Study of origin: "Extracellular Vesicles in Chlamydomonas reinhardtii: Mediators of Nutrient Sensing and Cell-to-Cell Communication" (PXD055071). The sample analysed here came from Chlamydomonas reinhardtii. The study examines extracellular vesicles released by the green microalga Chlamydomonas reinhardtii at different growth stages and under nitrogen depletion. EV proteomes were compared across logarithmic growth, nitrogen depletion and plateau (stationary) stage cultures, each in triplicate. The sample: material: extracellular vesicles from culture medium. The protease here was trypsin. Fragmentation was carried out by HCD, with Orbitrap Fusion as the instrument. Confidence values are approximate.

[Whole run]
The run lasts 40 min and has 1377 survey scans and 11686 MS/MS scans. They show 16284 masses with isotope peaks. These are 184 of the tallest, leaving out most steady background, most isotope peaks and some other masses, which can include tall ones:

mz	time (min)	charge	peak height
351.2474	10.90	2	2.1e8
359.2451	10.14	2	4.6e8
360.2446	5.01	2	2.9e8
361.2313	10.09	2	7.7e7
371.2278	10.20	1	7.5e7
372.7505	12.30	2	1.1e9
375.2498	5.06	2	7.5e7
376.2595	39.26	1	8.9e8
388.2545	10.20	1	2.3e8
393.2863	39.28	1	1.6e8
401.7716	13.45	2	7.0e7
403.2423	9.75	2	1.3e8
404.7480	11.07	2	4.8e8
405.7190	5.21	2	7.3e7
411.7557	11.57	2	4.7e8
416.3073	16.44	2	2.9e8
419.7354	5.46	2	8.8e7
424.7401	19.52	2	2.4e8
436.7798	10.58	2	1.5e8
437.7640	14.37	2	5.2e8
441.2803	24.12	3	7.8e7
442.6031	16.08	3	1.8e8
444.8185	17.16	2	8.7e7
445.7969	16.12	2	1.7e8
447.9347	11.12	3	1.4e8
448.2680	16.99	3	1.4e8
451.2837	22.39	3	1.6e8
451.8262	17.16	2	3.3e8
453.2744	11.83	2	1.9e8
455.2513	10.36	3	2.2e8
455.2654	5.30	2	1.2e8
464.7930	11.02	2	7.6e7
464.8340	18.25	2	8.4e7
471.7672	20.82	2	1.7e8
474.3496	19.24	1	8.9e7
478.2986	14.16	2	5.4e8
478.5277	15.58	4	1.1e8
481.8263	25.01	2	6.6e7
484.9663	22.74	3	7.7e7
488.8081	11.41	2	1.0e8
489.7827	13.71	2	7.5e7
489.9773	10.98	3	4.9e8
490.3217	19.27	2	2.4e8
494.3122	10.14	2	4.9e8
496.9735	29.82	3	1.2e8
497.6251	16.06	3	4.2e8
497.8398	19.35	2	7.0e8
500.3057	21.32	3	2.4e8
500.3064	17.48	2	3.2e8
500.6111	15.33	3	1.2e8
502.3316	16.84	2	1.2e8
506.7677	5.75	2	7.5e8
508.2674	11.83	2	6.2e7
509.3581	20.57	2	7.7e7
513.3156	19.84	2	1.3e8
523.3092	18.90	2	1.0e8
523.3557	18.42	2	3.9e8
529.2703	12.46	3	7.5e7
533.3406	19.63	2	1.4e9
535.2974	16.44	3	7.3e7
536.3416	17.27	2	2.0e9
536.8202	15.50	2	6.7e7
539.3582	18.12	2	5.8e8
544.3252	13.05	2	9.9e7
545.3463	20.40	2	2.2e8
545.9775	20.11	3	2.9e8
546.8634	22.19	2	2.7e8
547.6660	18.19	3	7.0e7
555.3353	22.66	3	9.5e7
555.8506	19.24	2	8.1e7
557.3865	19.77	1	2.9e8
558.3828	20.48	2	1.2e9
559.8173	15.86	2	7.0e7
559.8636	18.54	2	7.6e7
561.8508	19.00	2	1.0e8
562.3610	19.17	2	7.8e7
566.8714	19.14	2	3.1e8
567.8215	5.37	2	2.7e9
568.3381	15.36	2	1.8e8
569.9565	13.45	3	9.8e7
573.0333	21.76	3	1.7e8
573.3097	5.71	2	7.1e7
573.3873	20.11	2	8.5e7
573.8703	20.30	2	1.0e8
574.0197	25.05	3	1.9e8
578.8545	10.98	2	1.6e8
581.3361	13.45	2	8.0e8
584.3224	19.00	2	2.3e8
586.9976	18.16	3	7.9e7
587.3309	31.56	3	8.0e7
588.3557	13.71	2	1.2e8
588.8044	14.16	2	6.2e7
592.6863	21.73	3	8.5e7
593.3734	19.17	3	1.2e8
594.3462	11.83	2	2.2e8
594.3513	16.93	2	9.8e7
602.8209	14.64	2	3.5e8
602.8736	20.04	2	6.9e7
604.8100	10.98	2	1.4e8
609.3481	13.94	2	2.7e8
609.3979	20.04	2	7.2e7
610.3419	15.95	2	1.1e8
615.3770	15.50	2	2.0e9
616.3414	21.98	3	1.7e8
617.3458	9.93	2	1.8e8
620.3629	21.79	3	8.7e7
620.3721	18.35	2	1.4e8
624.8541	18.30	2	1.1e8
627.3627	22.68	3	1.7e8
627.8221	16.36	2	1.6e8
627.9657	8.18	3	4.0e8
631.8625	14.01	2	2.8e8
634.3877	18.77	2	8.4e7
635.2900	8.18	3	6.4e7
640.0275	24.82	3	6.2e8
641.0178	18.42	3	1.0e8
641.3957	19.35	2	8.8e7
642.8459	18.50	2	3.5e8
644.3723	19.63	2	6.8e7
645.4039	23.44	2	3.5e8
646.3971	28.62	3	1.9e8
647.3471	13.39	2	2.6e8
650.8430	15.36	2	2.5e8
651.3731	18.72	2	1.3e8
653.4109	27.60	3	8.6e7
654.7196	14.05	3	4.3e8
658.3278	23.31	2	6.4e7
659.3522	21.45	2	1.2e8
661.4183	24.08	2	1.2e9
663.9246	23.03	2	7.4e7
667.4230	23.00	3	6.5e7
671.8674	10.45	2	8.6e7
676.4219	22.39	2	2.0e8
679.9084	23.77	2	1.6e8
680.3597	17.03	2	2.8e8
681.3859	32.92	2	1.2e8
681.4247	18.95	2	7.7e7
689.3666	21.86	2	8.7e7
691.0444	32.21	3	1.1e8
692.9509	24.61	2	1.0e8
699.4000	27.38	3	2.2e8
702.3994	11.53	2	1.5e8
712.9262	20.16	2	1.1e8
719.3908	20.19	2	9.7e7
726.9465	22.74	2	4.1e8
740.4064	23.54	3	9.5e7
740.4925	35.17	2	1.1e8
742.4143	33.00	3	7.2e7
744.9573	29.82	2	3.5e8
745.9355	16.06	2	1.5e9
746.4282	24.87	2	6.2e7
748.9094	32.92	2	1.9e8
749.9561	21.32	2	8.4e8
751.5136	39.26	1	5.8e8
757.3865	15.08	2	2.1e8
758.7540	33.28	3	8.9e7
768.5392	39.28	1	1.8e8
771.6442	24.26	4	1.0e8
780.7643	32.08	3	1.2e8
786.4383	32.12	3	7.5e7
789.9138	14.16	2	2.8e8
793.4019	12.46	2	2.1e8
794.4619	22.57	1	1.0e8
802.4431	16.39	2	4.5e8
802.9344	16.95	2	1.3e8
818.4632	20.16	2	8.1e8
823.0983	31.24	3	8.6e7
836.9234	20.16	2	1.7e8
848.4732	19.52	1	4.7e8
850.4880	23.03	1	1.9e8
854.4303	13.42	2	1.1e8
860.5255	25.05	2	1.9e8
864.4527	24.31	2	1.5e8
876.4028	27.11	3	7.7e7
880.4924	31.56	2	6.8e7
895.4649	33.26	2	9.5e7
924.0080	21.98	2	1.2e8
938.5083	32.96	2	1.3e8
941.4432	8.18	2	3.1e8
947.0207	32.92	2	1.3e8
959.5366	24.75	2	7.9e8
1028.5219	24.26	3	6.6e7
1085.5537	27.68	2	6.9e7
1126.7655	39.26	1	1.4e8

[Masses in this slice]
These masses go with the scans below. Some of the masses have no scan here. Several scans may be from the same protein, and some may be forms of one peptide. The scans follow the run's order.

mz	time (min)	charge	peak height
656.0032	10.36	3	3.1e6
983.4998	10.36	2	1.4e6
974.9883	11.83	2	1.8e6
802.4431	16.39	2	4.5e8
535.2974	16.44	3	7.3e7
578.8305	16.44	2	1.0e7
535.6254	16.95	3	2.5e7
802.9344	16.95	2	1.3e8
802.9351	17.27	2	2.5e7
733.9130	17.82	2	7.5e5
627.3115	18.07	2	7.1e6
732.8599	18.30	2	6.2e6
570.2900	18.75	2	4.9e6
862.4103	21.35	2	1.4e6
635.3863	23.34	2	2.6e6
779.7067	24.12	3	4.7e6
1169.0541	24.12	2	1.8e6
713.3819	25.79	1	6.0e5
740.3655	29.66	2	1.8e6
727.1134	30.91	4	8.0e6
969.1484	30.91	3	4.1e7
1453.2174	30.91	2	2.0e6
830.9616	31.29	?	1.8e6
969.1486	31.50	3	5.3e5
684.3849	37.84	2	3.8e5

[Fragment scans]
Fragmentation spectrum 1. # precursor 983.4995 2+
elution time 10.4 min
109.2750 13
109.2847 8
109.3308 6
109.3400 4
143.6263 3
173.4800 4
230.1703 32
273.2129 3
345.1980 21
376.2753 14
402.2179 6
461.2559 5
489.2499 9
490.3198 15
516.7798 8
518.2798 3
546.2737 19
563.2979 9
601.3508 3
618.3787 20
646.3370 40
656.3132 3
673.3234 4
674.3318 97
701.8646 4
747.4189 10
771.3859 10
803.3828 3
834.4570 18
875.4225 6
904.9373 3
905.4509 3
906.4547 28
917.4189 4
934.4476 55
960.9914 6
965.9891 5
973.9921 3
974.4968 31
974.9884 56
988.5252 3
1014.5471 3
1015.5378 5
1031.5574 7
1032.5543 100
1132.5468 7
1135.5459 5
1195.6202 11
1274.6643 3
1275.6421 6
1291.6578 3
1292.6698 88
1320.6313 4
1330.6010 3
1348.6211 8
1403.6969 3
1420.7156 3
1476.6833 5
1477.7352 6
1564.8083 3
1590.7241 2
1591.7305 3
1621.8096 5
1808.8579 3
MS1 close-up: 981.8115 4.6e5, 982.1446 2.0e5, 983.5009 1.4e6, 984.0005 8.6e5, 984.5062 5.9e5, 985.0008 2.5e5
Match: [TMT6plex]-DGSGQPYPTSEQNK[TMT6plex], confident, 99%
From: Cell wall glycoprotein GP2 (gp2, A1KR25)
Explained peaks:
y7	1032.5543
b5	674.3318
y9	1292.6698
parent-NH3(2+)	974.9884
b7	934.4476
a5	646.3370
cleaved tag	230.1703
parent-H2O(2+)	974.4968
a7	906.4547
b1	345.1980
y3	618.3787
b4	546.2737
y5	834.4570
y2	490.3198
y1	376.2753
y8	1195.6202
y4	747.4189
b6	771.3859
b3	489.2499
b11	1348.6211
y7(2+)	516.7798
b9	1132.5468
y11	1477.7352
b2	402.2179
y9-NH3	1275.6421
a3	461.2559
y13	1621.8096
b12	1476.6833
y7-NH3	1015.5378
b7-NH3	917.4189
y10-H2O(2+)	701.8646
a11	1320.6313
y3-NH3	601.3508
y7-H2O	1014.5471
y10-NH3	1403.6969
y9-H2O	1274.6643
b13 iso1	1591.7305
a4	518.2798
y10	1420.7156
b11-H2O	1330.6010
b5-H2O	656.3132
b13	1590.7241

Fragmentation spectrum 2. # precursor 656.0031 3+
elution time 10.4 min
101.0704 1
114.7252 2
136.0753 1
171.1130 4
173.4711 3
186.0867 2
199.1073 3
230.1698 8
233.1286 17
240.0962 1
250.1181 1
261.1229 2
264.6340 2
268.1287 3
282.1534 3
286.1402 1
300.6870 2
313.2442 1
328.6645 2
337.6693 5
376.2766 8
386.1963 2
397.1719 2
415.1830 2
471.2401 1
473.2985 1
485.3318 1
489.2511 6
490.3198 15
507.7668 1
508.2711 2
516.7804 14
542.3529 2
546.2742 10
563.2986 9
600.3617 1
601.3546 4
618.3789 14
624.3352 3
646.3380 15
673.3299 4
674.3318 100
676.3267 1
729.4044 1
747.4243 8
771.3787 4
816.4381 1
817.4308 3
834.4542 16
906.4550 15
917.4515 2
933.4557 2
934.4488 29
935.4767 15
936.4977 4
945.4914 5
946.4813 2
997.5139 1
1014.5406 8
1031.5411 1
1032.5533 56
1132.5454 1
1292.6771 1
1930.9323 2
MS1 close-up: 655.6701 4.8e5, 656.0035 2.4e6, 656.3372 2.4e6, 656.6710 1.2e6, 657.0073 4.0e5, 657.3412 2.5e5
The same neutral mass as scan 1, at another charge and at about the same time. Shared peaks include that scan's y1, y2, y3, y4, y5, y7, y7(2+) and y9.
Match: [TMT6plex]-DGSGQPYPTSEQNK[TMT6plex], confident, 99%
From: Cell wall glycoprotein GP2 (gp2, A1KR25)
Explained peaks:
b5	674.3318
y7	1032.5533
b7	934.4488
int. PY-CO	233.1286
y5	834.4542
y2	490.3198
a7	906.4550
a5	646.3380
y3	618.3789
y7(2+)	516.7804
b4	546.2742
y1	376.2766
y4	747.4243
cleaved tag	230.1698
y7-H2O	1014.5406
b3	489.2511
int. PT-CO	171.1130
y3-NH3	601.3546
b6	771.3787
int. PTS-H2O	268.1287
int. PT	199.1073
y5-NH3	817.4308
int. PY	261.1229
int. PTSE	415.1830
int. GQ	186.0867
y7-NH3(2+)	508.2711
y5-H2O	816.4381
int. PTS	286.1402
immonium Q	101.0704
b3-H2O	471.2401
y9	1292.6771
b9	1132.5454
y4-H2O	729.4044
immonium Y	136.0753

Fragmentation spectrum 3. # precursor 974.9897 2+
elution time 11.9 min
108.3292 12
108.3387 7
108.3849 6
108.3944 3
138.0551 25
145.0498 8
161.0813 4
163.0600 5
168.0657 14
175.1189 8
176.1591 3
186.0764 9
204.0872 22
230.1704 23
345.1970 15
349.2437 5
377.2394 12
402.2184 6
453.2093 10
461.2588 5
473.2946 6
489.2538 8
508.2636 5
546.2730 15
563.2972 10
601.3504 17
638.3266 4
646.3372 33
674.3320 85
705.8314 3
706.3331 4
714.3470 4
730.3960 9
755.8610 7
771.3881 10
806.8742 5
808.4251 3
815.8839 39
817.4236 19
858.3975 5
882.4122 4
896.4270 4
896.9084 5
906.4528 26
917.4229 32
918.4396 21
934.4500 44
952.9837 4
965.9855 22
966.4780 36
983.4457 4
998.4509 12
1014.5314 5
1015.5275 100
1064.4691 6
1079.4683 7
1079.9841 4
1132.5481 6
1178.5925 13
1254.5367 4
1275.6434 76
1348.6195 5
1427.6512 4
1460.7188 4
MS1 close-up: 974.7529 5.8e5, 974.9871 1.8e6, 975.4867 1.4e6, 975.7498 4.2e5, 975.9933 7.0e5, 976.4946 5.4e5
Relative to scan 1, the neutral mass is about 17.02 Da lighter. Shared peaks include scan 1's b2, b3, b4, b5, b6, b7, b9 and b11. Moved by the same mass: scan 1's y2 to 473.2946, y3 to 601.3504, y4 to 730.3960, y5 to 817.4236, y7 to 1015.5275.
Match: [TMT6plex]-DGSGQPYPTSEQN[Ammonia-loss]K[TMT6plex], leaning, 70%
From: Cell wall glycoprotein GP2 (gp2, A1KR25), if the peptide is right
Explained peaks:
y7	1015.5275
b5	674.3320
y9	1275.6434
b7	934.4500
parent-NH3(2+)	966.4780
a5	646.3372
b7-NH3	917.4229
a7	906.4528
cleaved tag	230.1704
parent-H2O(2+)	965.9855
y5	817.4236
y3	601.3504
b4	546.2730
b1	345.1970
y8	1178.5925
b6	771.3881
y4	730.3960
b3	489.2538
b9	1132.5481
y2	473.2946
b2	402.2184
b11	1348.6195
y7(2+)	508.2636
a3	461.2588
y11	1460.7188
y9(2+)	638.3266

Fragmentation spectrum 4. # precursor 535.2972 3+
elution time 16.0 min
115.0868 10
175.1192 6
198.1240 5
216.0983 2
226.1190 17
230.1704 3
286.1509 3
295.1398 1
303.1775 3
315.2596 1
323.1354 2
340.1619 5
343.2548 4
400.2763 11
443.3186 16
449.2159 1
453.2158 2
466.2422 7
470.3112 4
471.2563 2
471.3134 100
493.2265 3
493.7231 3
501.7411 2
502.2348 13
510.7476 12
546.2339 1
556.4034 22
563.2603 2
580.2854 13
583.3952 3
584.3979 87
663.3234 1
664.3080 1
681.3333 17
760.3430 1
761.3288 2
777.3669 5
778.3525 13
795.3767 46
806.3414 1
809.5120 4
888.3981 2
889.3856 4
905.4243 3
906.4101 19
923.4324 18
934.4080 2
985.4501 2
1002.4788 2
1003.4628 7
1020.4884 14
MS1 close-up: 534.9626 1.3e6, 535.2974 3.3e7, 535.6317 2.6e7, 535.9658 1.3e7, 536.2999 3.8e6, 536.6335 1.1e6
Match: [TMT6plex]-LGAIPQNTNYQR, confident, 99%
From: Cell wall glycoprotein GP2 (gp2, A1KR25)
Explained peaks:
b3	471.3134
b4	584.3979
y6	795.3767
a4	556.4034
y7-NH3	906.4101
y7	923.4324
int. PQ	226.1190
y5	681.3333
a3	443.3186
y8	1020.4884
y8-NH3(2+)	502.2348
y4	580.2854
y6-NH3	778.3525
y8(2+)	510.7476
b2	400.2763
y8-NH3	1003.4628
y3	466.2422
y1	175.1192
int. PQ-CO	198.1240
y6-H2O	777.3669
int. PQN	340.1619
b6	809.5120
b1	343.2548
y2	303.1775
y7-H2O	905.4243
cleaved tag	230.1704
y2-NH3	286.1509
int. NT	216.0983
y4-NH3	563.2603
y7-H2O(2+)	453.2158
y8-H2O	1002.4788
y8-H2O(2+)	501.7411
a1	315.2596
y3-NH3	449.2159
y5-NH3	664.3080
y5-H2O	663.3234

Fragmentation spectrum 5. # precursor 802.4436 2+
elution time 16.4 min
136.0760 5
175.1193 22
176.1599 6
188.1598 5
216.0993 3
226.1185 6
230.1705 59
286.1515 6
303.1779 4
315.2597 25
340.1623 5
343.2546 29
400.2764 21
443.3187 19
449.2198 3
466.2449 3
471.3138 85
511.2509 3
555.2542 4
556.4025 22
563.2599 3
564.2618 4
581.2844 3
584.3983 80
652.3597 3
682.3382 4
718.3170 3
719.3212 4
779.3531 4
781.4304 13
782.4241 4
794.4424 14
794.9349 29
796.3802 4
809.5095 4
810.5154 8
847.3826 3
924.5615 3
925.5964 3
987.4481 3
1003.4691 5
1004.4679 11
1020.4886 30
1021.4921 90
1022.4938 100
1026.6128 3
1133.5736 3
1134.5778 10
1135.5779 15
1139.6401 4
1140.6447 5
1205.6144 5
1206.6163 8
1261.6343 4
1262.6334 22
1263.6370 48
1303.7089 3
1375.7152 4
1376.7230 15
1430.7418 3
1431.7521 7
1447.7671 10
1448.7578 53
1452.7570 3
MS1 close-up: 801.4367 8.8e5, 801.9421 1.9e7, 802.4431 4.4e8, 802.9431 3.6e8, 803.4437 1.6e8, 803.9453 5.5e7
Same neutral mass as scan 4, in a different charge state and at about the same time. Shared peaks include that scan's b2, b3, b4, b6, y1, y2, y3 and y8.
Match: [TMT6plex]-LGAIPQNTNYQR, confident, 99%
From: Cell wall glycoprotein GP2 (gp2, A1KR25)
Explained peaks:
b3	471.3138
b4	584.3983
cleaved tag	230.1705
y8	1020.4886
b1	343.2546
a1	315.2597
y1	175.1193
a4	556.4025
b2	400.2764
a3	443.3187
y2-NH3	286.1515
int. PQN	340.1623
immonium Y	136.0760
y8-NH3	1003.4691
b6	809.5095
y2	303.1779
int. PQNTN	555.2542
y11	1261.6343
y9	1133.5736
int. PQNTNY	718.3170
y3-NH3	449.2198
y3	466.2449
y4-NH3	563.2599

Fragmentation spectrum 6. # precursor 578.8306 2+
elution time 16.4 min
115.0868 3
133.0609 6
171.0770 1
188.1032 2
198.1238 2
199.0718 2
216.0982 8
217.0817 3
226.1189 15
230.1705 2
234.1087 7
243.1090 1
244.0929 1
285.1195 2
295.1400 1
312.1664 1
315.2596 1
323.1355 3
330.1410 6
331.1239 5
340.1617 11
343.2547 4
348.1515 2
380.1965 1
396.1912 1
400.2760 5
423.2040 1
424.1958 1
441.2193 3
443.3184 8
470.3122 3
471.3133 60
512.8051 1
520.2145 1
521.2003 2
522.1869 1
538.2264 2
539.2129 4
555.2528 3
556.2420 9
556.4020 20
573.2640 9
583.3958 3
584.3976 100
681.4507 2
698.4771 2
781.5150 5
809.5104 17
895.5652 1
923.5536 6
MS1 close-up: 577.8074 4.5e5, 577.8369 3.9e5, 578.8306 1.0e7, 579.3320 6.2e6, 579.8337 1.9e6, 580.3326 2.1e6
Relative to scan 4, this peptide measures about 447.22 Da lighter. The two peak together, so the shorter may have broken off the longer in the ion source. Shared peaks include scan 4's b1, b2, b3, b4 and b6. Moved by the same mass: that scan's y4 to 133.0609 (y1 here), y5 to 234.1087 (y2 here), y6 to 348.1515 (y3 here), y8 to 573.2640 (y5 here).
Match: [TMT6plex]-LGAIPQNTN, confident, 99%
From: Cell wall glycoprotein GP2 (gp2, A1KR25)
Explained peaks:
b4	584.3976
b3	471.3133
a4	556.4020
b6	809.5104
int. PQ	226.1189
int. PQN	340.1617
y5	573.2640
y5-NH3	556.2420
y2-H2O	216.0982
a3	443.3184
y2	234.1087
y3-H2O	330.1410
b7	923.5536
y1	133.0609
y3-NH3	331.1239
b2	400.2760
a6	781.5150
b1	343.2547
y5-H2O	555.2528
y2-NH3	217.0817
int. PQ-CO	198.1238
cleaved tag	230.1705
y3	348.1515
b5	681.4507
int. QN	243.1090
a1	315.2596

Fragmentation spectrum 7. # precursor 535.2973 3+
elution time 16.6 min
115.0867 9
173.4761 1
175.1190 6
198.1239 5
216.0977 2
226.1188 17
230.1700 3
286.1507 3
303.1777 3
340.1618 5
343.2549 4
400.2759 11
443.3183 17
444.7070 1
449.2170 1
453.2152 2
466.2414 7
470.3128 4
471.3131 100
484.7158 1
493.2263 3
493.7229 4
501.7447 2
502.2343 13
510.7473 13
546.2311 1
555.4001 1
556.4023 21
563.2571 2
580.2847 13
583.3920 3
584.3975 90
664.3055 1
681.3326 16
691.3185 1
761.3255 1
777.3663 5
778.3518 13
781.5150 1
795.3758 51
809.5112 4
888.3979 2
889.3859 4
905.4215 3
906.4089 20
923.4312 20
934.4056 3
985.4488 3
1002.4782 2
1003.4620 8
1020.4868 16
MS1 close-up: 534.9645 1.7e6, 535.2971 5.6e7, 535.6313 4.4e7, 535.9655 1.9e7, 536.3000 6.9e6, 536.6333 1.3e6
The same precursor as scan 4. The peaks in common include that scan's y2, y3, y4, y5, y6, y7, y8 and y8(2+).
Match: [TMT6plex]-LGAIPQNTNYQR, confident, 99%
From: Cell wall glycoprotein GP2 (gp2, A1KR25)
Explained peaks:
b3	471.3131
b4	584.3975
y6	795.3758
a4	556.4023
y7-NH3	906.4089
y7	923.4312
int. PQ	226.1188
a3	443.3183
y8	1020.4868
y5	681.3326
y8-NH3(2+)	502.2343
y6-NH3	778.3518
y4	580.2847
y8(2+)	510.7473
b2	400.2759
y8-NH3	1003.4620
y3	466.2414
y1	175.1190
y6-H2O	777.3663
int. PQ-CO	198.1239
int. PQN	340.1618
b6	809.5112
b1	343.2549
y2	303.1777
y7-H2O	905.4215
cleaved tag	230.1700
y2-NH3	286.1507
y7-H2O(2+)	453.2152
y4-NH3	563.2571
int. NT	216.0977
y8-H2O(2+)	501.7447
y8-H2O	1002.4782
y3-NH3	449.2170
y5-NH3	664.3055
a6	781.5150

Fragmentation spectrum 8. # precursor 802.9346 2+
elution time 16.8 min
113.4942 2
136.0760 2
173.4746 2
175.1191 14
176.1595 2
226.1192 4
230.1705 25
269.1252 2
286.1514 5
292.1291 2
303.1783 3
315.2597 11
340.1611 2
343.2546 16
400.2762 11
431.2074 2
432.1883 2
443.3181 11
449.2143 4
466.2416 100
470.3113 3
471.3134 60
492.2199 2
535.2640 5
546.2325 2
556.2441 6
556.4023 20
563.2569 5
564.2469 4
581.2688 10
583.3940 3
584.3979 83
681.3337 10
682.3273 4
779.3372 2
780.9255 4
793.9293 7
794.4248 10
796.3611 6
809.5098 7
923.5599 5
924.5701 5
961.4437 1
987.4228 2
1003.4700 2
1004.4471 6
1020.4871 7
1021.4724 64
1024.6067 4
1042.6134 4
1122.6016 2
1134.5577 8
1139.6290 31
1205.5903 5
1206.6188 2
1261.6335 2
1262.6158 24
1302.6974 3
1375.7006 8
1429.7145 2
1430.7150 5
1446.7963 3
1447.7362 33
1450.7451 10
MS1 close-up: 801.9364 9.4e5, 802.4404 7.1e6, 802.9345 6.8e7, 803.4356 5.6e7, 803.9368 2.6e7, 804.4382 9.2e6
Relative to scan 5, this peptide measures about 0.98 Da heavier. Recurring here: that scan's b1, b2, b3, b4, b6, y1, y2 and y3. Shifted by that mass: that scan's y8 to 1021.4724, y9 to 1134.5577, y11 to 1262.6158.
Match: [TMT6plex]-LGAIPQNTN[Deamidated]YQR, confident, 99%
From: Cell wall glycoprotein GP2 (gp2, A1KR25)
Explained peaks:
y3	466.2416
b4	584.3979
y8	1021.4724
b3	471.3134
b9	1139.6290
cleaved tag	230.1705
y11	1262.6158
a4	556.4023
b1	343.2546
y1	175.1191
a3	443.3181
a1	315.2597
b2	400.2762
parent-NH3(2+)	794.4248
y4	581.2688
y9	1134.5577
b6	809.5098
parent-H2O(2+)	793.9293
y6	796.3611
y8-NH3	1004.4471
y2-NH3	286.1514
y4-H2O	563.2569
b7 iso1	924.5701
b7	923.5599
y10	1205.5903
y4-NH3	564.2469
b8	1024.6067
y3-NH3	449.2143
int. PQ	226.1192
y2	303.1783
b10	1302.6974
int. YQ	292.1291
y6-NH3	779.3372
immonium Y	136.0760
int. PQN	340.1611
y8-H2O	1003.4700
b9-NH3	1122.6016

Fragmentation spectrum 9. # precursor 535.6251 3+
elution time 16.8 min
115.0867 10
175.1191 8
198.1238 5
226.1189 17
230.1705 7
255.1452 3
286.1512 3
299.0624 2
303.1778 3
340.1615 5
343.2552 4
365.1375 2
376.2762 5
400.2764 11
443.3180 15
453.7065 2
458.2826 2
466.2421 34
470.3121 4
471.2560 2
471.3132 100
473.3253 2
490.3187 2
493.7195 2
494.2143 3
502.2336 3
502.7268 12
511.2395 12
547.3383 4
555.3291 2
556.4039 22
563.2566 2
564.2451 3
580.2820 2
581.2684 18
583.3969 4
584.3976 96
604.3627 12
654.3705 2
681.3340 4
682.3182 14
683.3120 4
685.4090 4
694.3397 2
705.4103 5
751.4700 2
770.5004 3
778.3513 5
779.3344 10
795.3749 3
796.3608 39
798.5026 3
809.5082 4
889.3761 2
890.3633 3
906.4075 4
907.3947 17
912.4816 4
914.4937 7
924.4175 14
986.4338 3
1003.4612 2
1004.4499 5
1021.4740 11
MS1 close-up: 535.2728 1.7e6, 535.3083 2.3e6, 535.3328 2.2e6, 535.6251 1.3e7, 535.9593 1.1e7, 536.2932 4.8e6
The same neutral mass as scan 8, in a different charge state and at about the same time. Shared peaks include that scan's b4, b6, y1, y2, y3, y4, y6 and y8.
Match: [TMT6plex]-LGAIPQNTN[Deamidated]YQR, fairly confident, 95%
From: Cell wall glycoprotein GP2 (gp2, A1KR25)
Explained peaks:
b3	471.3132
b4	584.3976
y6	796.3608
y3	466.2421
a4	556.4039
y4	581.2684
int. PQ	226.1189
y7-NH3	907.3947
a3	443.3180
y7	924.4175
y5	682.3182
y8(2+)	511.2395
y8-NH3(2+)	502.7268
y8	1021.4740
b2	400.2764
y6-NH3	779.3344
y1	175.1191
cleaved tag	230.1705
int. PQ-CO	198.1238
int. PQN	340.1615
y6-H2O	778.3513
y8-NH3	1004.4499
b6	809.5082
y7-H2O	906.4075
b1	343.2552
y8-H2O(2+)	502.2336
y2	303.1778
y4-NH3	564.2451
y2-NH3	286.1512
y4-H2O	563.2566
y7-H2O(2+)	453.7065
y8-H2O	1003.4612

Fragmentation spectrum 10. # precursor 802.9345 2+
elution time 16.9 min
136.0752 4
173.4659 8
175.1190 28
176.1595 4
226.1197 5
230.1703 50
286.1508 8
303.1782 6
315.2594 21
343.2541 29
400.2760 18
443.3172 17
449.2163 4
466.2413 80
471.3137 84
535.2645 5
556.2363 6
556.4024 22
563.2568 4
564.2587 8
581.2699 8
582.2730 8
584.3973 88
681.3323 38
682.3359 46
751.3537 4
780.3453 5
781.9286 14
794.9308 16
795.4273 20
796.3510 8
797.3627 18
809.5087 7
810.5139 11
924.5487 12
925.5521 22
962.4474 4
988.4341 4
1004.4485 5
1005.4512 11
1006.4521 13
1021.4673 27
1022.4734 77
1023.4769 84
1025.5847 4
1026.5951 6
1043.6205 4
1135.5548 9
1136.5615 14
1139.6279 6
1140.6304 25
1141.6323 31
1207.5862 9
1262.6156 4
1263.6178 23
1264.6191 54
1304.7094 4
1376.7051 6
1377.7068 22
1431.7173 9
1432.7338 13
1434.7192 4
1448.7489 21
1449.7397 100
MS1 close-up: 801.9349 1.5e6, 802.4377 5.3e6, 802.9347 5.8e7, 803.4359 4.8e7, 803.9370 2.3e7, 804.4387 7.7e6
The same precursor as scan 8 and at about the same time. A modification may sit on another residue here, which would move the fragments between the two sites. Shared peaks include scan 8's b4, b6, b9, y1, y2, y3, y8 and y11.
Match: [TMT6plex]-LGAIPQN[Deamidated]TNYQR, confident, 98%
From: Cell wall glycoprotein GP2 (gp2, A1KR25)
Explained peaks:
b4	584.3973
b3	471.3137
y3	466.2413
cleaved tag	230.1703
y5	681.3323
b1	343.2541
y1	175.1190
y8	1021.4673
a4	556.4024
a1	315.2594
b2	400.2760
a3	443.3172
y2-NH3	286.1508
b6	809.5087
int. PQN[Deamidated]TN	556.2363
b9	1139.6279
y2	303.1782
y8-NH3	1004.4485
immonium Y	136.0752
y3-NH3	449.2163
y11	1262.6156
y4-NH3	563.2568
b8	1025.5847

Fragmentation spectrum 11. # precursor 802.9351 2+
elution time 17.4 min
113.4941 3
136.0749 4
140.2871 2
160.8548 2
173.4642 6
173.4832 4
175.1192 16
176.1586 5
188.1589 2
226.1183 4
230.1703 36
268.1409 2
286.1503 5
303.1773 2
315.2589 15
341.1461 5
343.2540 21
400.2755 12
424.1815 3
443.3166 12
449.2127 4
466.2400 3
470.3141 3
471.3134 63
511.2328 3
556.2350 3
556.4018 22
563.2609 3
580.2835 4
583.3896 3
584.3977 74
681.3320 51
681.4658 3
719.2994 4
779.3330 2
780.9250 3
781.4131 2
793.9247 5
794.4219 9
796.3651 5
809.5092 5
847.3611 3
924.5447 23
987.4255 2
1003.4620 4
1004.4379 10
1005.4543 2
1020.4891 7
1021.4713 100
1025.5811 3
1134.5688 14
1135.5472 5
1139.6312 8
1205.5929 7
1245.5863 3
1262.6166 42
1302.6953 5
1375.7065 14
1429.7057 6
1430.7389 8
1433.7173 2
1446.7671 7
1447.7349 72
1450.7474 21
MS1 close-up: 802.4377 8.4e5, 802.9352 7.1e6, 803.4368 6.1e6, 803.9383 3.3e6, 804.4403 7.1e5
Same precursor as scan 8. A modification may sit on another residue here, which would move the fragments between the two sites. Shared peaks include that scan's y1, y2, y3, y6, y8, y9, y10 and y11.
Match: [TMT6plex]-LGAIPQN[Deamidated]TNYQR, confident, 99%
From: Cell wall glycoprotein GP2 (gp2, A1KR25)
Explained peaks:
y8	1021.4713
b4	584.3977
b3	471.3134
y5	681.3320
y11	1262.6166
cleaved tag	230.1703
b7	924.5447
a4	556.4018
b1	343.2540
y1	175.1192
a1	315.2589
y9	1134.5688
b2	400.2755
a3	443.3166
y8-NH3	1004.4379
parent-NH3(2+)	794.4219
b9	1139.6312
b11	1430.7389
y10	1205.5929
b6	809.5092
y6	796.3651
parent-H2O(2+)	793.9247
int. PQN[Deamidated]	341.1461
b10	1302.6953
y2-NH3	286.1503
int. PQ	226.1183
y8-H2O	1003.4620
y3-NH3	449.2127
int. PQN[Deamidated]TNY	719.2994
immonium Y	136.0749
y4	580.2835
y3	466.2400
y4-NH3	563.2609
y8(2+)	511.2328
int. PQN[Deamidated]TN	556.2350
y11-NH3	1245.5863
b8	1025.5811
y6-NH3	779.3330
y2	303.1773

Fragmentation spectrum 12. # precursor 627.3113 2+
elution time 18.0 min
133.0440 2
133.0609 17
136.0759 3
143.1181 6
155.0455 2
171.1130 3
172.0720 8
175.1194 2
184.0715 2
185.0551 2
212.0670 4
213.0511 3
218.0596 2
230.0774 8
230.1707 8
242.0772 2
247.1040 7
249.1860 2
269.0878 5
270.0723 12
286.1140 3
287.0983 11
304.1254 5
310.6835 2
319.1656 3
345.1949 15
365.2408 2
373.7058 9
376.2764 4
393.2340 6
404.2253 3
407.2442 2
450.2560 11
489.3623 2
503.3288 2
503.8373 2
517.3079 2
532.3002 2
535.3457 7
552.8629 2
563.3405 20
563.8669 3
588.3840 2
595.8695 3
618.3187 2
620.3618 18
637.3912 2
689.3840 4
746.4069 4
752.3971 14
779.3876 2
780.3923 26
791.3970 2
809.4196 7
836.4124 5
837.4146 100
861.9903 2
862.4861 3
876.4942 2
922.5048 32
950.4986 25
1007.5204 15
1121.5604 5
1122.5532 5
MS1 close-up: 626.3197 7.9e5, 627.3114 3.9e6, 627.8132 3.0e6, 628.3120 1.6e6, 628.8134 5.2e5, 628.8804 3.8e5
Match: [TMT6plex]-YGLGC[Carbamidomethyl]GIGNN, confident, 99%
From: Cell wall glycoprotein GP2 (gp2, A1KR25)
Explained peaks:
b6	837.4146
a7	922.5048
b5	780.3923
b7	950.4986
b3	563.3405
b4	620.3618
y1	133.0609
b8	1007.5204
a5	752.3971
b2	450.2560
y3-NH3	287.0983
y2-NH3	230.0774
cleaved tag	230.1707
int. GN	172.0720
a6	809.4196
a3	535.3457
y2	247.1040
int. GL-CO	143.1181
b1	393.2340
b9	1121.5604
y3	304.1254
immonium Y	136.0759
y3-H2O	286.1140
int. GL	171.1130
a1	365.2408
immonium C(cam)	133.0440
int. GC[Carbamidomethyl]	218.0596

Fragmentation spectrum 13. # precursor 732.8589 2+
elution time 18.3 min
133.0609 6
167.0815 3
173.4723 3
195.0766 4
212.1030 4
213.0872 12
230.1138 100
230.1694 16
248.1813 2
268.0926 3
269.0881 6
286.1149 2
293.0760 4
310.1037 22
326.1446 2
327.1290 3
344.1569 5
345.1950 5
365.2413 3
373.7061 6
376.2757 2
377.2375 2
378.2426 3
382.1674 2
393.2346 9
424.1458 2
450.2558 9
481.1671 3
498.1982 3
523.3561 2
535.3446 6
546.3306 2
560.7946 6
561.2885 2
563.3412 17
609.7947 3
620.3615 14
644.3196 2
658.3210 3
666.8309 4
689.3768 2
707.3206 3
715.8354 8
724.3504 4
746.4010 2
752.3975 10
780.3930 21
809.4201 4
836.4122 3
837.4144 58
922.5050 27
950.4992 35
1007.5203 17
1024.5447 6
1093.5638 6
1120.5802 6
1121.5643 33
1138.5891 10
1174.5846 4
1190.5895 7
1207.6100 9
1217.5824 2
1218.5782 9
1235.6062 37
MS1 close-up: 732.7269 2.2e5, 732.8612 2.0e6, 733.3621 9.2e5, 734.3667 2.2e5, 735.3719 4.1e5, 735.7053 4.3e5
Compared with scan 12, the neutral mass is about 211.10 Da heavier. Shared peaks include that scan's b3, b4, b5, b6, b7, b8, b9 and y1.
Match: [TMT6plex]-YGLGC[Carbamidomethyl]GIGNNPN, confident, 99%
From: Cell wall glycoprotein GP2 (gp2, A1KR25)
Explained peaks:
y2	230.1138
b6	837.4144
b10	1235.6062
b7	950.4992
b9	1121.5643
a7	922.5050
b5	780.3930
b3	563.3412
b8	1007.5203
cleaved tag	230.1694
b4	620.3615
y2-NH3	213.0872
a5	752.3975
b1	393.2346
b2	450.2558
b10-NH3	1218.5782
a10	1207.6100
a3	535.3446
a9	1093.5638
y1	133.0609
y3	344.1569
a6	809.4201
y2-H2O	212.1030
parent-NH3(2+)	724.3504
y3-NH3	327.1290
y5-NH3	498.1982
a1	365.2413
int. GNN	286.1149
y3-H2O	326.1446

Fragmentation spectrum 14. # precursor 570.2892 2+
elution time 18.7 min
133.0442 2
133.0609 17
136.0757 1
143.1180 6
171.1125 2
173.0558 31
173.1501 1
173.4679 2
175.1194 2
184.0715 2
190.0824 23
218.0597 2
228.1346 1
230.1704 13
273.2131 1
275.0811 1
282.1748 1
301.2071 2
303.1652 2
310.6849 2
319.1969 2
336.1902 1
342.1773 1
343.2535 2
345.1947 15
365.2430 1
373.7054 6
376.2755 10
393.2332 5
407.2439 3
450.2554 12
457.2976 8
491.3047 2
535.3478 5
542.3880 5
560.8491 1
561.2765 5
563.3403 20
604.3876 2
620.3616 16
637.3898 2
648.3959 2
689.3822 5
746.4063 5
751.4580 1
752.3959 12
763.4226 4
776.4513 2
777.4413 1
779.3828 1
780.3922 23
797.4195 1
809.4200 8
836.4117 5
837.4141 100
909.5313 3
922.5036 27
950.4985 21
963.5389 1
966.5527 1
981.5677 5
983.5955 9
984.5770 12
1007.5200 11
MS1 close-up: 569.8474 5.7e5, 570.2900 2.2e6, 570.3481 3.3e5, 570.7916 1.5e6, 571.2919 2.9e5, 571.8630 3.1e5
Relative to scan 12, the neutral mass is about 114.04 Da lighter. Shared peaks include that scan's b2, b3, b4, b5, b6, b7, b8 and y1. Shifted by that mass: that scan's y3 to 190.0824 (y2 here).
Match: [TMT6plex]-YGLGC[Carbamidomethyl]GIGN, confident, 99%
From: Cell wall glycoprotein GP2 (gp2, A1KR25)
Explained peaks:
b6	837.4141
y2-NH3	173.0558
a7	922.5036
y2	190.0824
b5	780.3922
b7	950.4985
b3	563.3403
y1	133.0609
b4	620.3616
cleaved tag	230.1704
a5	752.3959
b2	450.2554
b8	1007.5200
a6	809.4200
int. GL-CO	143.1180
b1	393.2332
a3	535.3478
int. GL	171.1125
int. GC[Carbamidomethyl]	218.0597
immonium C(cam)	133.0442
y3	303.1652
a1	365.2430
int. GC[Carbamidomethyl]G	275.0811
y4-H2O	342.1773
int. GLG	228.1346
immonium Y	136.0757

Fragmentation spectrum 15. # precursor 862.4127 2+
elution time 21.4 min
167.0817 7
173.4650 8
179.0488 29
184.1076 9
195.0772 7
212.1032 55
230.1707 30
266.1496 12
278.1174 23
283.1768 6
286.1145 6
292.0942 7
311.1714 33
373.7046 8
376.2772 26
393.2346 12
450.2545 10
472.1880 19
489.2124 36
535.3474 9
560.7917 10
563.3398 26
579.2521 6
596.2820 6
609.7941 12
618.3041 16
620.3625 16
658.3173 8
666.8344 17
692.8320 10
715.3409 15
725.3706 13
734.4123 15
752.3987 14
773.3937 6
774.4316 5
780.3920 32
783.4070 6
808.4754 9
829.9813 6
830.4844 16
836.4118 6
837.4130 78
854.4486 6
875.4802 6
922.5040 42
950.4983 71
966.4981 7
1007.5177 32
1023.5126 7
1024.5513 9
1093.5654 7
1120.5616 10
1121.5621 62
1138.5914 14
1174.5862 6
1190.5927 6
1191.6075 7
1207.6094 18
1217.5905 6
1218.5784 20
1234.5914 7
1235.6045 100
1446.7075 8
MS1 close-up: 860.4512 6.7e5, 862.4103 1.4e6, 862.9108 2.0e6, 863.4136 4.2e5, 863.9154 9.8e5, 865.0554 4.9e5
Compared with scan 13, the neutral mass is about 259.11 Da heavier. The peaks in common include that scan's b3, b4, b5, b6, b7, b8, b9 and b10. Moved by the same mass: scan 13's y2 to 489.2124 (y4 here).
Match: [TMT6plex]-YGLGC[Carbamidomethyl]GIGNNPNVC[Carbamidomethyl], confident, 99%
From: Cell wall glycoprotein GP2 (gp2, A1KR25)
Explained peaks:
b10	1235.6045
b6	837.4130
b7	950.4983
b9	1121.5621
int. NP	212.1032
a7	922.5040
y4	489.2124
int. PNV	311.1714
b5	780.3920
b8	1007.5177
cleaved tag	230.1707
y1	179.0488
b3	563.3398
y2	278.1174
b10-NH3	1218.5784
y4-NH3	472.1880
a10	1207.6094
b4	620.3625
a5	752.3987
b1	393.2346
b2	450.2545
int. NP-CO	184.1076
a3	535.3474
b12	1446.7075
a9	1093.5654
b10-H2O	1217.5905
int. GNN	286.1145

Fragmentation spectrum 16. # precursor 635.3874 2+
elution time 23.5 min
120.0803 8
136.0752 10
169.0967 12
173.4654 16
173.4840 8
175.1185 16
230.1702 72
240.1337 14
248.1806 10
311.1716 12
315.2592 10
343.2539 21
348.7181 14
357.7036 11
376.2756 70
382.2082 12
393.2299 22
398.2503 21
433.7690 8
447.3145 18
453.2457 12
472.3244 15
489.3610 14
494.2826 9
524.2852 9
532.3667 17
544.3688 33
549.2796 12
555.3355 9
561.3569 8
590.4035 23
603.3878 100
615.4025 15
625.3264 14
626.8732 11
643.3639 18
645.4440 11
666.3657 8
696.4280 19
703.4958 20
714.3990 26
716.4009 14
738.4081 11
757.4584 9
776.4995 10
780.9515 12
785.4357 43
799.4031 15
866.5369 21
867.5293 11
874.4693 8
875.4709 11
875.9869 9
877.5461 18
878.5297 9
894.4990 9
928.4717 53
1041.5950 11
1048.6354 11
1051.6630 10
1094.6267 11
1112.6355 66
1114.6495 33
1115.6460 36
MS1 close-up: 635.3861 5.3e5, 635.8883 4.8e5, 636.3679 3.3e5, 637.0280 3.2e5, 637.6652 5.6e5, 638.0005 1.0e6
Match: [TMT6plex]-YTMLGVK[TMT6plex], fairly confident, 95%
From: Cell wall glycoprotein GP2 (gp2, A1KR25)
Explained peaks:
cleaved tag	230.1702
y1	376.2756
b1	393.2299
y6	877.5461
y3	532.3667
b3	625.3264
parent-NH3(2+)	626.8732
b4	738.4081
y4	645.4440
immonium Y	136.0752
y5	776.4995
b6	894.4990
b2	494.2826

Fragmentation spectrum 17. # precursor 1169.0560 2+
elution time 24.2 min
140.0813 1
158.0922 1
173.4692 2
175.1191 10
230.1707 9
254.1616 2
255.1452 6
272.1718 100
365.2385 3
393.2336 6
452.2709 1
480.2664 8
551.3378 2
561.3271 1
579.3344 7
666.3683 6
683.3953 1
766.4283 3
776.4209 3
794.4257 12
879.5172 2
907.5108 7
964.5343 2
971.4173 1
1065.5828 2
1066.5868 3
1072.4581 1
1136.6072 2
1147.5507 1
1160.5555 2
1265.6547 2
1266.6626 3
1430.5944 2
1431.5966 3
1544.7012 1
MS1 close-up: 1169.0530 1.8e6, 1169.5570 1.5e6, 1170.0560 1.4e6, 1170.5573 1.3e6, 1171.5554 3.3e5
Match: [TMT6plex]-YSVSQIGTAETGFYC[Carbamidomethyl]GDPR, confident, 99%
From: Cell wall glycoprotein GP2 (gp2, A1KR25)
Explained peaks:
y2	272.1718
b5	794.4257
y1	175.1191
cleaved tag	230.1707
b2	480.2664
b6	907.5108
b3	579.3344
b1	393.2336
b4	666.3683
y2-NH3	255.1452
a1	365.2385
b5-H2O	776.4209
b10 iso1	1266.6626
a5	766.4283
b8 iso1	1066.5868
b8	1065.5828
b9	1136.6072
b7	964.5343
b10	1265.6547
y2-H2O	254.1616
a3	551.3378
parent-NH3(2+)	1160.5555
a6	879.5172
y13	1430.5944
a2	452.2709
y9	1072.4581
y1-NH3	158.0922
y8	971.4173
b3-H2O	561.3271

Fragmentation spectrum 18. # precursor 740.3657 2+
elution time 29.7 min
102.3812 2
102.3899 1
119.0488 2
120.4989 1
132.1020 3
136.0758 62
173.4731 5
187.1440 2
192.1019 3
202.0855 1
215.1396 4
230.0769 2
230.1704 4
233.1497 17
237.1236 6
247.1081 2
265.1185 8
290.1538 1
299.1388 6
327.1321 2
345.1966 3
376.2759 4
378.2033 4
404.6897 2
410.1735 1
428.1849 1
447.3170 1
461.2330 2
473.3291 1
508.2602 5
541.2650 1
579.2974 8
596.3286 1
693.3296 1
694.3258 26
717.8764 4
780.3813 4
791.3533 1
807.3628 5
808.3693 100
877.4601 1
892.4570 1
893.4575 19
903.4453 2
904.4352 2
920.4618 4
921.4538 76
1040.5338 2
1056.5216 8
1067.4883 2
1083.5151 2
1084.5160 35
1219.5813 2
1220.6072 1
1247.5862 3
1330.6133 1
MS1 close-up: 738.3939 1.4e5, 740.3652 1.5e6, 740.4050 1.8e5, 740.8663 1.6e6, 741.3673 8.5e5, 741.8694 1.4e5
Match: [TMT6plex]-DYADNIYYTL, confident, 99%
From: Cell wall glycoprotein GP2 (gp2, A1KR25)
Explained peaks:
b5	808.3693
b6	921.4538
immonium Y	136.0758
b7	1084.5160
b4	694.3258
a6	893.4575
y2	233.1497
b3	579.2974
int. YT	265.1185
a7	1056.5216
int. YT-CO	237.1236
int. YY-CO	299.1388
b2	508.2602
y3-H2O	378.2033
y2-H2O	215.1396
cleaved tag	230.1704
b8	1247.5862
b1	345.1966
y1	132.1020
b7-NH3	1067.4883
int. YY	327.1321
int. DN	230.0769
int. YT-H2O	247.1081
a8	1219.5813
b6-H2O	903.4453
b9-H2O	1330.6133
int. YYT	428.1849
int. YYT-H2O	410.1735
y4-H2O	541.2650

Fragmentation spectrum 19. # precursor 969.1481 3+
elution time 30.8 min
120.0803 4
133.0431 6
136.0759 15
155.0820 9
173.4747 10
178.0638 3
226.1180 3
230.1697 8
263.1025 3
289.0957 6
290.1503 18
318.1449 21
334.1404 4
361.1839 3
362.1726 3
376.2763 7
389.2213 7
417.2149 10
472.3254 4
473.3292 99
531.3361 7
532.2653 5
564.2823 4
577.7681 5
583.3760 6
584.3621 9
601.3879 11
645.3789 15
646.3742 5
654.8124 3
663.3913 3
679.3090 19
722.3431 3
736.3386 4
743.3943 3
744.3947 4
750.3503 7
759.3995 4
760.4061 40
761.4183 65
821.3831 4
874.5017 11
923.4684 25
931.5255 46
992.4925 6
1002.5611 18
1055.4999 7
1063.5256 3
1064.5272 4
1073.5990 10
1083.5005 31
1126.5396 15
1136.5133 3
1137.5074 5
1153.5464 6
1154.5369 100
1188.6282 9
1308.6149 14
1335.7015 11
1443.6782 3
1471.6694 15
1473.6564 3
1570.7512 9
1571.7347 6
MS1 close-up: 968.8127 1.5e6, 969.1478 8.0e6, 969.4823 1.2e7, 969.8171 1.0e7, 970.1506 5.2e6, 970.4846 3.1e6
Match: [TMT6plex]-TSLNN[Deamidated]YC[Carbamidomethyl]APGYVFDAAGIC[Carbamidomethyl]QPK[TMT6plex], confident, 98%
From: Cell wall glycoprotein GP2 (gp2, A1KR25)
Explained peaks:
b8	1154.5369
y2	473.3292
y4	761.4183
y6	931.5255
b5	760.4061
b7	1083.5005
b6	923.4684
int. PGY	318.1449
int. PGYVFD	679.3090
y7	1002.5611
immonium Y	136.0759
b11	1471.6694
a8	1126.5396
b4	645.3789
b10	1308.6149
y5	874.5017
y3	601.3879
y10	1335.7015
y8	1073.5990
int. PGYV	417.2149
y3-NH3	584.3621
int. PG	155.0820
y9	1188.6282
b12	1570.7512
cleaved tag	230.1697
y1	376.2763
b3	531.3361
a7	1055.4999
int. C[Carbamidomethyl]Q	289.0957
immonium C(cam)	133.0431
y3-H2O	583.3760
b8-NH3	1137.5074
int. PGYVF	564.2823
int. FDA	334.1404
y4-NH3	744.3947
immonium F	120.0803
int. QP	226.1180
int. VFD	362.1726
a11	1443.6782
int. FD	263.1025

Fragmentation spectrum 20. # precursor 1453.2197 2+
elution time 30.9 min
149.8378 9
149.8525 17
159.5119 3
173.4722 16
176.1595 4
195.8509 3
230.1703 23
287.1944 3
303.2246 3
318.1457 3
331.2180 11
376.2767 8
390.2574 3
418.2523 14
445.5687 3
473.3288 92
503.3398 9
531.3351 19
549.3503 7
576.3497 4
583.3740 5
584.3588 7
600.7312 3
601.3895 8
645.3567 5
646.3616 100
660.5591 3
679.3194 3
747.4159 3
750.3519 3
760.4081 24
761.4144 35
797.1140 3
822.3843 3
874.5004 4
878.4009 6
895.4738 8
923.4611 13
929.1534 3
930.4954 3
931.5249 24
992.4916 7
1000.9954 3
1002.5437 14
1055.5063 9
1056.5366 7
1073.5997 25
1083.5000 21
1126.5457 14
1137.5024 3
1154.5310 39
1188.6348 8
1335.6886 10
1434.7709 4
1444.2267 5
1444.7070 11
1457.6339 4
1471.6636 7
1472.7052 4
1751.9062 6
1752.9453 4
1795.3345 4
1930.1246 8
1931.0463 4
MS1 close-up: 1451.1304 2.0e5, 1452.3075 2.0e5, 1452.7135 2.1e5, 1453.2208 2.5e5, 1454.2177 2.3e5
The same neutral mass as scan 19, in a different charge state and at about the same time. A modification may sit on another residue here, which would move the fragments between the two sites. The peaks in common include scan 19's y3, y4, y5, y6, y7, y8, y9 and y10.
Match: [TMT6plex]-TSLN[Deamidated]NYC[Carbamidomethyl]APGYVFDAAGIC[Carbamidomethyl]QPK[TMT6plex], confident, 98%
From: Cell wall glycoprotein GP2 (gp2, A1KR25)
Explained peaks:
b4	646.3616
y2	473.3288
b8	1154.5310
y4	761.4144
y8	1073.5997
y6	931.5249
b5	760.4081
cleaved tag	230.1703
b7	1083.5000
b3	531.3351
a8	1126.5457
b2	418.2523
y7	1002.5437
b6	923.4611
b1	331.2180
parent-NH3(2+)	1444.7070
y10	1335.6886
a3	503.3398
a7	1055.5063
a6	895.4738
y1	376.2767
y9	1188.6348
y3	601.3895
b11	1471.6636
y3-NH3	584.3588
y14	1751.9062
y3-H2O	583.3740
parent-H2O(2+)	1444.2267
y5	874.5004
y11	1434.7709
a2	390.2574
b8-NH3	1137.5024
a1	303.2246
int. PGY	318.1457

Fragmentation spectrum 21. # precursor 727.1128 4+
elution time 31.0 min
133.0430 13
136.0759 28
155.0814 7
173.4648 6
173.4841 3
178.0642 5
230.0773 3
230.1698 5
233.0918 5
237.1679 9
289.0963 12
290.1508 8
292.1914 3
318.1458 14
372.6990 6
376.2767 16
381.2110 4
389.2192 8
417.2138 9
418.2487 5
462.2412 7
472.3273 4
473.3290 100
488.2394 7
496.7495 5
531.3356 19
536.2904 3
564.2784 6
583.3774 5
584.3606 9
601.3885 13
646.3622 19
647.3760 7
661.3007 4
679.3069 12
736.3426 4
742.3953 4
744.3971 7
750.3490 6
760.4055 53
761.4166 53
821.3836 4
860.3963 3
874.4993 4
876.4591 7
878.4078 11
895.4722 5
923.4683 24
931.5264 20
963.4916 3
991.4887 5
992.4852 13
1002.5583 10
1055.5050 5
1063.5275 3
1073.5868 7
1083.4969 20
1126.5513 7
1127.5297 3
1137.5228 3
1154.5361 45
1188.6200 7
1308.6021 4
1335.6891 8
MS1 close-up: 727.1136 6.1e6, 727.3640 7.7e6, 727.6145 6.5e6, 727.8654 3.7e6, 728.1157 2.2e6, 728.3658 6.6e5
Same neutral mass as scan 19, at another charge and at about the same time. A modification may sit on another residue here, which would move the fragments between the two sites. The peaks in common include that scan's y3, y4, y5, y6, y7, y8, y9 and y10.
Match: [TMT6plex]-TSLN[Deamidated]NYC[Carbamidomethyl]APGYVFDAAGIC[Carbamidomethyl]QPK[TMT6plex], confident, 98%
From: Cell wall glycoprotein GP2 (gp2, A1KR25)
Explained peaks:
y2	473.3290
y4	761.4166
b5	760.4055
b8	1154.5361
immonium Y	136.0759
b6	923.4683
y6	931.5264
b7	1083.4969
b4	646.3622
b3	531.3356
y1	376.2767
int. PGY	318.1458
y3	601.3885
immonium C(cam)	133.0430
int. PGYVFD	679.3069
int. C[Carbamidomethyl]Q	289.0963
y7	1002.5583
int. PGYV	417.2138
y2(2+)	237.1679
y3-NH3	584.3606
y10	1335.6891
y9	1188.6200
y14(2+)	876.4591
y8	1073.5868
int. PG	155.0814
y4-NH3	744.3971
y4-NH3(2+)	372.6990
int. PGYVF	564.2784
cleaved tag	230.1698
a7	1055.5050
b2	418.2487
y3-H2O	583.3774
a6	895.4722
y5	874.4993
b5-H2O	742.3953
b10	1308.6021
y4(2+)	381.2110
b8-NH3	1137.5228
int. N[Deamidated]N	230.0773

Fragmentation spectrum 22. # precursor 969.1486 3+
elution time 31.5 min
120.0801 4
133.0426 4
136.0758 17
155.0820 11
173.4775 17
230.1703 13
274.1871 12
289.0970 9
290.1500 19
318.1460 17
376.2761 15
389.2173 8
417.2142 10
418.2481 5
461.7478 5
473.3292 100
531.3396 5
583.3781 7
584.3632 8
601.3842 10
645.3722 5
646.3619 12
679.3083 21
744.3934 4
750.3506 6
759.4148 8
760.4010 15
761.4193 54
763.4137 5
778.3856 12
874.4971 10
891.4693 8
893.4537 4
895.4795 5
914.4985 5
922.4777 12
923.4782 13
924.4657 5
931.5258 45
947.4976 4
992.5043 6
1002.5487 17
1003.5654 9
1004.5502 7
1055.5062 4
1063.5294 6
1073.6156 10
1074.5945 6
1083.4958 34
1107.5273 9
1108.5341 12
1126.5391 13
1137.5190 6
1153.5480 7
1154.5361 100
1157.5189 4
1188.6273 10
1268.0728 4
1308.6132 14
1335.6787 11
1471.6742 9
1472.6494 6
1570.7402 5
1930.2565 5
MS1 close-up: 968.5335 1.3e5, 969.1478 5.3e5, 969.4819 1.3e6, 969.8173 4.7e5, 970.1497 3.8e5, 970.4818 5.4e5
Same neutral mass as scan 20, at another charge. Recurring here: that scan's y3, y4, y5, y6, y7, y8, y9 and y10.
Match: [TMT6plex]-TSLN[Deamidated]NYC[Carbamidomethyl]APGYVFDAAGIC[Carbamidomethyl]QPK[TMT6plex], leaning, 65%; [TMT6plex]-TSLNN[Deamidated]YC[Carbamidomethyl]APGYVFDAAGIC[Carbamidomethyl]QPK[TMT6plex], doubtful, 30%
Too few site-determining ions to place the modification firmly.
From: Cell wall glycoprotein GP2 (gp2, A1KR25)
Explained peaks, taking the likeliest candidate:
b8	1154.5361
y2	473.3292
y4	761.4193
y6	931.5258
b7	1083.4958
int. PGYVFD	679.3083
immonium Y	136.0758
int. PGY	318.1460
y7	1002.5487
b5	760.4010
y1	376.2761
b10	1308.6132
b6	923.4782
cleaved tag	230.1703
a8	1126.5391
b4	646.3619
y10	1335.6787
int. PG	155.0820
y8	1073.6156
y3	601.3842
int. PGYV	417.2142
y5	874.4971
y9	1188.6273
b11	1471.6742
int. C[Carbamidomethyl]Q	289.0970
y3-NH3	584.3632
y3-H2O	583.3781
b8-NH3	1137.5190
b12	1570.7402
b3	531.3396
b2	418.2481
y6-NH3	914.4985
a6	895.4795
immonium C(cam)	133.0426
a7	1055.5062
y4-NH3	744.3934
immonium F	120.0801

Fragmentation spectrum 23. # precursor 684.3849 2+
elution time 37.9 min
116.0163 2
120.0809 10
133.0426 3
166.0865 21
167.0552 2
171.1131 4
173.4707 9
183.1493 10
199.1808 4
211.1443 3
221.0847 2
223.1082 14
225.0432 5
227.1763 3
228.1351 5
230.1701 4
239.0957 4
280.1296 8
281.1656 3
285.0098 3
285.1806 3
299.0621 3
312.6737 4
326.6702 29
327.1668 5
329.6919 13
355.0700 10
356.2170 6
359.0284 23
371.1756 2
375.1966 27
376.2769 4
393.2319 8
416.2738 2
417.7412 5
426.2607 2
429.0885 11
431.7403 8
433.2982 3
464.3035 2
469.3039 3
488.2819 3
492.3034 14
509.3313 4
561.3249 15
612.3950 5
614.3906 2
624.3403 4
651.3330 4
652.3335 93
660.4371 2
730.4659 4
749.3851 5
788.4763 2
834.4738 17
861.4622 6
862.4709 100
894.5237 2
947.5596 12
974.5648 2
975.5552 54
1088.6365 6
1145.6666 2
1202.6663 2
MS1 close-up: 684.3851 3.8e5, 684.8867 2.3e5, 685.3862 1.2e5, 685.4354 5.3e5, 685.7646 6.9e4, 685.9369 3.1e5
Match: [TMT6plex]-YVC[Carbamidomethyl]PLLLGGF, confident, 99%
From: Cell wall glycoprotein GP2 (gp2, A1KR25)
Explained peaks:
b5	862.4709
b3	652.3335
b6	975.5552
y1	166.0865
a5	834.4738
b2	492.3034
y2	223.1082
a6	947.5596
immonium F	120.0809
int. PL-CO	183.1493
y3	280.1296
b1	393.2319
b7	1088.6365
int. LGG	228.1351
b4	749.3851
int. LG	171.1131
int. LL-CO	199.1808
cleaved tag	230.1701
a3	624.3403
int. PL	211.1443
immonium C(cam)	133.0426
int. LL	227.1763
b8	1145.6666
int. C[Carbamidomethyl]PL	371.1756
a2	464.3035

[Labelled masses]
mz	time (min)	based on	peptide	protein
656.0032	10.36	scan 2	[TMT6plex]-DGSGQPYPTSEQNK[TMT6plex]	gp2
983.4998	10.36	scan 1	[TMT6plex]-DGSGQPYPTSEQNK[TMT6plex]	gp2
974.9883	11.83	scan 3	[TMT6plex]-DGSGQPYPTSEQN[Ammonia-loss]K[TMT6plex] (uncertain)	gp2, if the peptide is right
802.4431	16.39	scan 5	[TMT6plex]-LGAIPQNTNYQR	gp2
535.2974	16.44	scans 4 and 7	[TMT6plex]-LGAIPQNTNYQR	gp2
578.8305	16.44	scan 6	[TMT6plex]-LGAIPQNTN	gp2
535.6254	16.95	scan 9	[TMT6plex]-LGAIPQNTN[Deamidated]YQR	gp2
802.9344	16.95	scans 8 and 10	[TMT6plex]-LGAIPQNTN[Deamidated]YQR	gp2
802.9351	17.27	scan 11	[TMT6plex]-LGAIPQN[Deamidated]TNYQR	gp2
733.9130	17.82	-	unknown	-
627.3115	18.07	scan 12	[TMT6plex]-YGLGC[Carbamidomethyl]GIGNN	gp2
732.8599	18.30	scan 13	[TMT6plex]-YGLGC[Carbamidomethyl]GIGNNPN	gp2
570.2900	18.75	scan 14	[TMT6plex]-YGLGC[Carbamidomethyl]GIGN	gp2
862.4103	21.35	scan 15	[TMT6plex]-YGLGC[Carbamidomethyl]GIGNNPNVC[Carbamidomethyl]	gp2
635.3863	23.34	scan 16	[TMT6plex]-YTMLGVK[TMT6plex]	gp2
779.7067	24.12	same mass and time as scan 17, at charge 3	[TMT6plex]-YSVSQIGTAETGFYC[Carbamidomethyl]GDPR	gp2
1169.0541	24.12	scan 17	[TMT6plex]-YSVSQIGTAETGFYC[Carbamidomethyl]GDPR	gp2
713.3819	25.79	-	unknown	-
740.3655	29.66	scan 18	[TMT6plex]-DYADNIYYTL	gp2
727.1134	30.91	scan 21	[TMT6plex]-TSLN[Deamidated]NYC[Carbamidomethyl]APGYVFDAAGIC[Carbamidomethyl]QPK[TMT6plex]	gp2
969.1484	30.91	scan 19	[TMT6plex]-TSLNN[Deamidated]YC[Carbamidomethyl]APGYVFDAAGIC[Carbamidomethyl]QPK[TMT6plex]	gp2
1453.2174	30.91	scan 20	[TMT6plex]-TSLN[Deamidated]NYC[Carbamidomethyl]APGYVFDAAGIC[Carbamidomethyl]QPK[TMT6plex]	gp2
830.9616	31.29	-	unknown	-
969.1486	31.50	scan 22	[TMT6plex]-TSLN[Deamidated]NYC[Carbamidomethyl]APGYVFDAAGIC[Carbamidomethyl]QPK[TMT6plex] (site uncertain)	gp2
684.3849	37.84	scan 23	[TMT6plex]-YVC[Carbamidomethyl]PLLLGGF	gp2

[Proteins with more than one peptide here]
- Scans 1, 2, 4, 5, 6, 7, 8, 9, 10, 11, 12, 13, 14, 15, 16, 17, 18, 19, 20, 21, 22 and 23: 12 peptides of Cell wall glycoprotein GP2 (gp2, A1KR25). These scans cover residues 96-105, 178-199, 231-249, 372-385, 405-411, 419-432, 509-518 and 545-556 of its 1226 residues. Scan 3 may belong here too.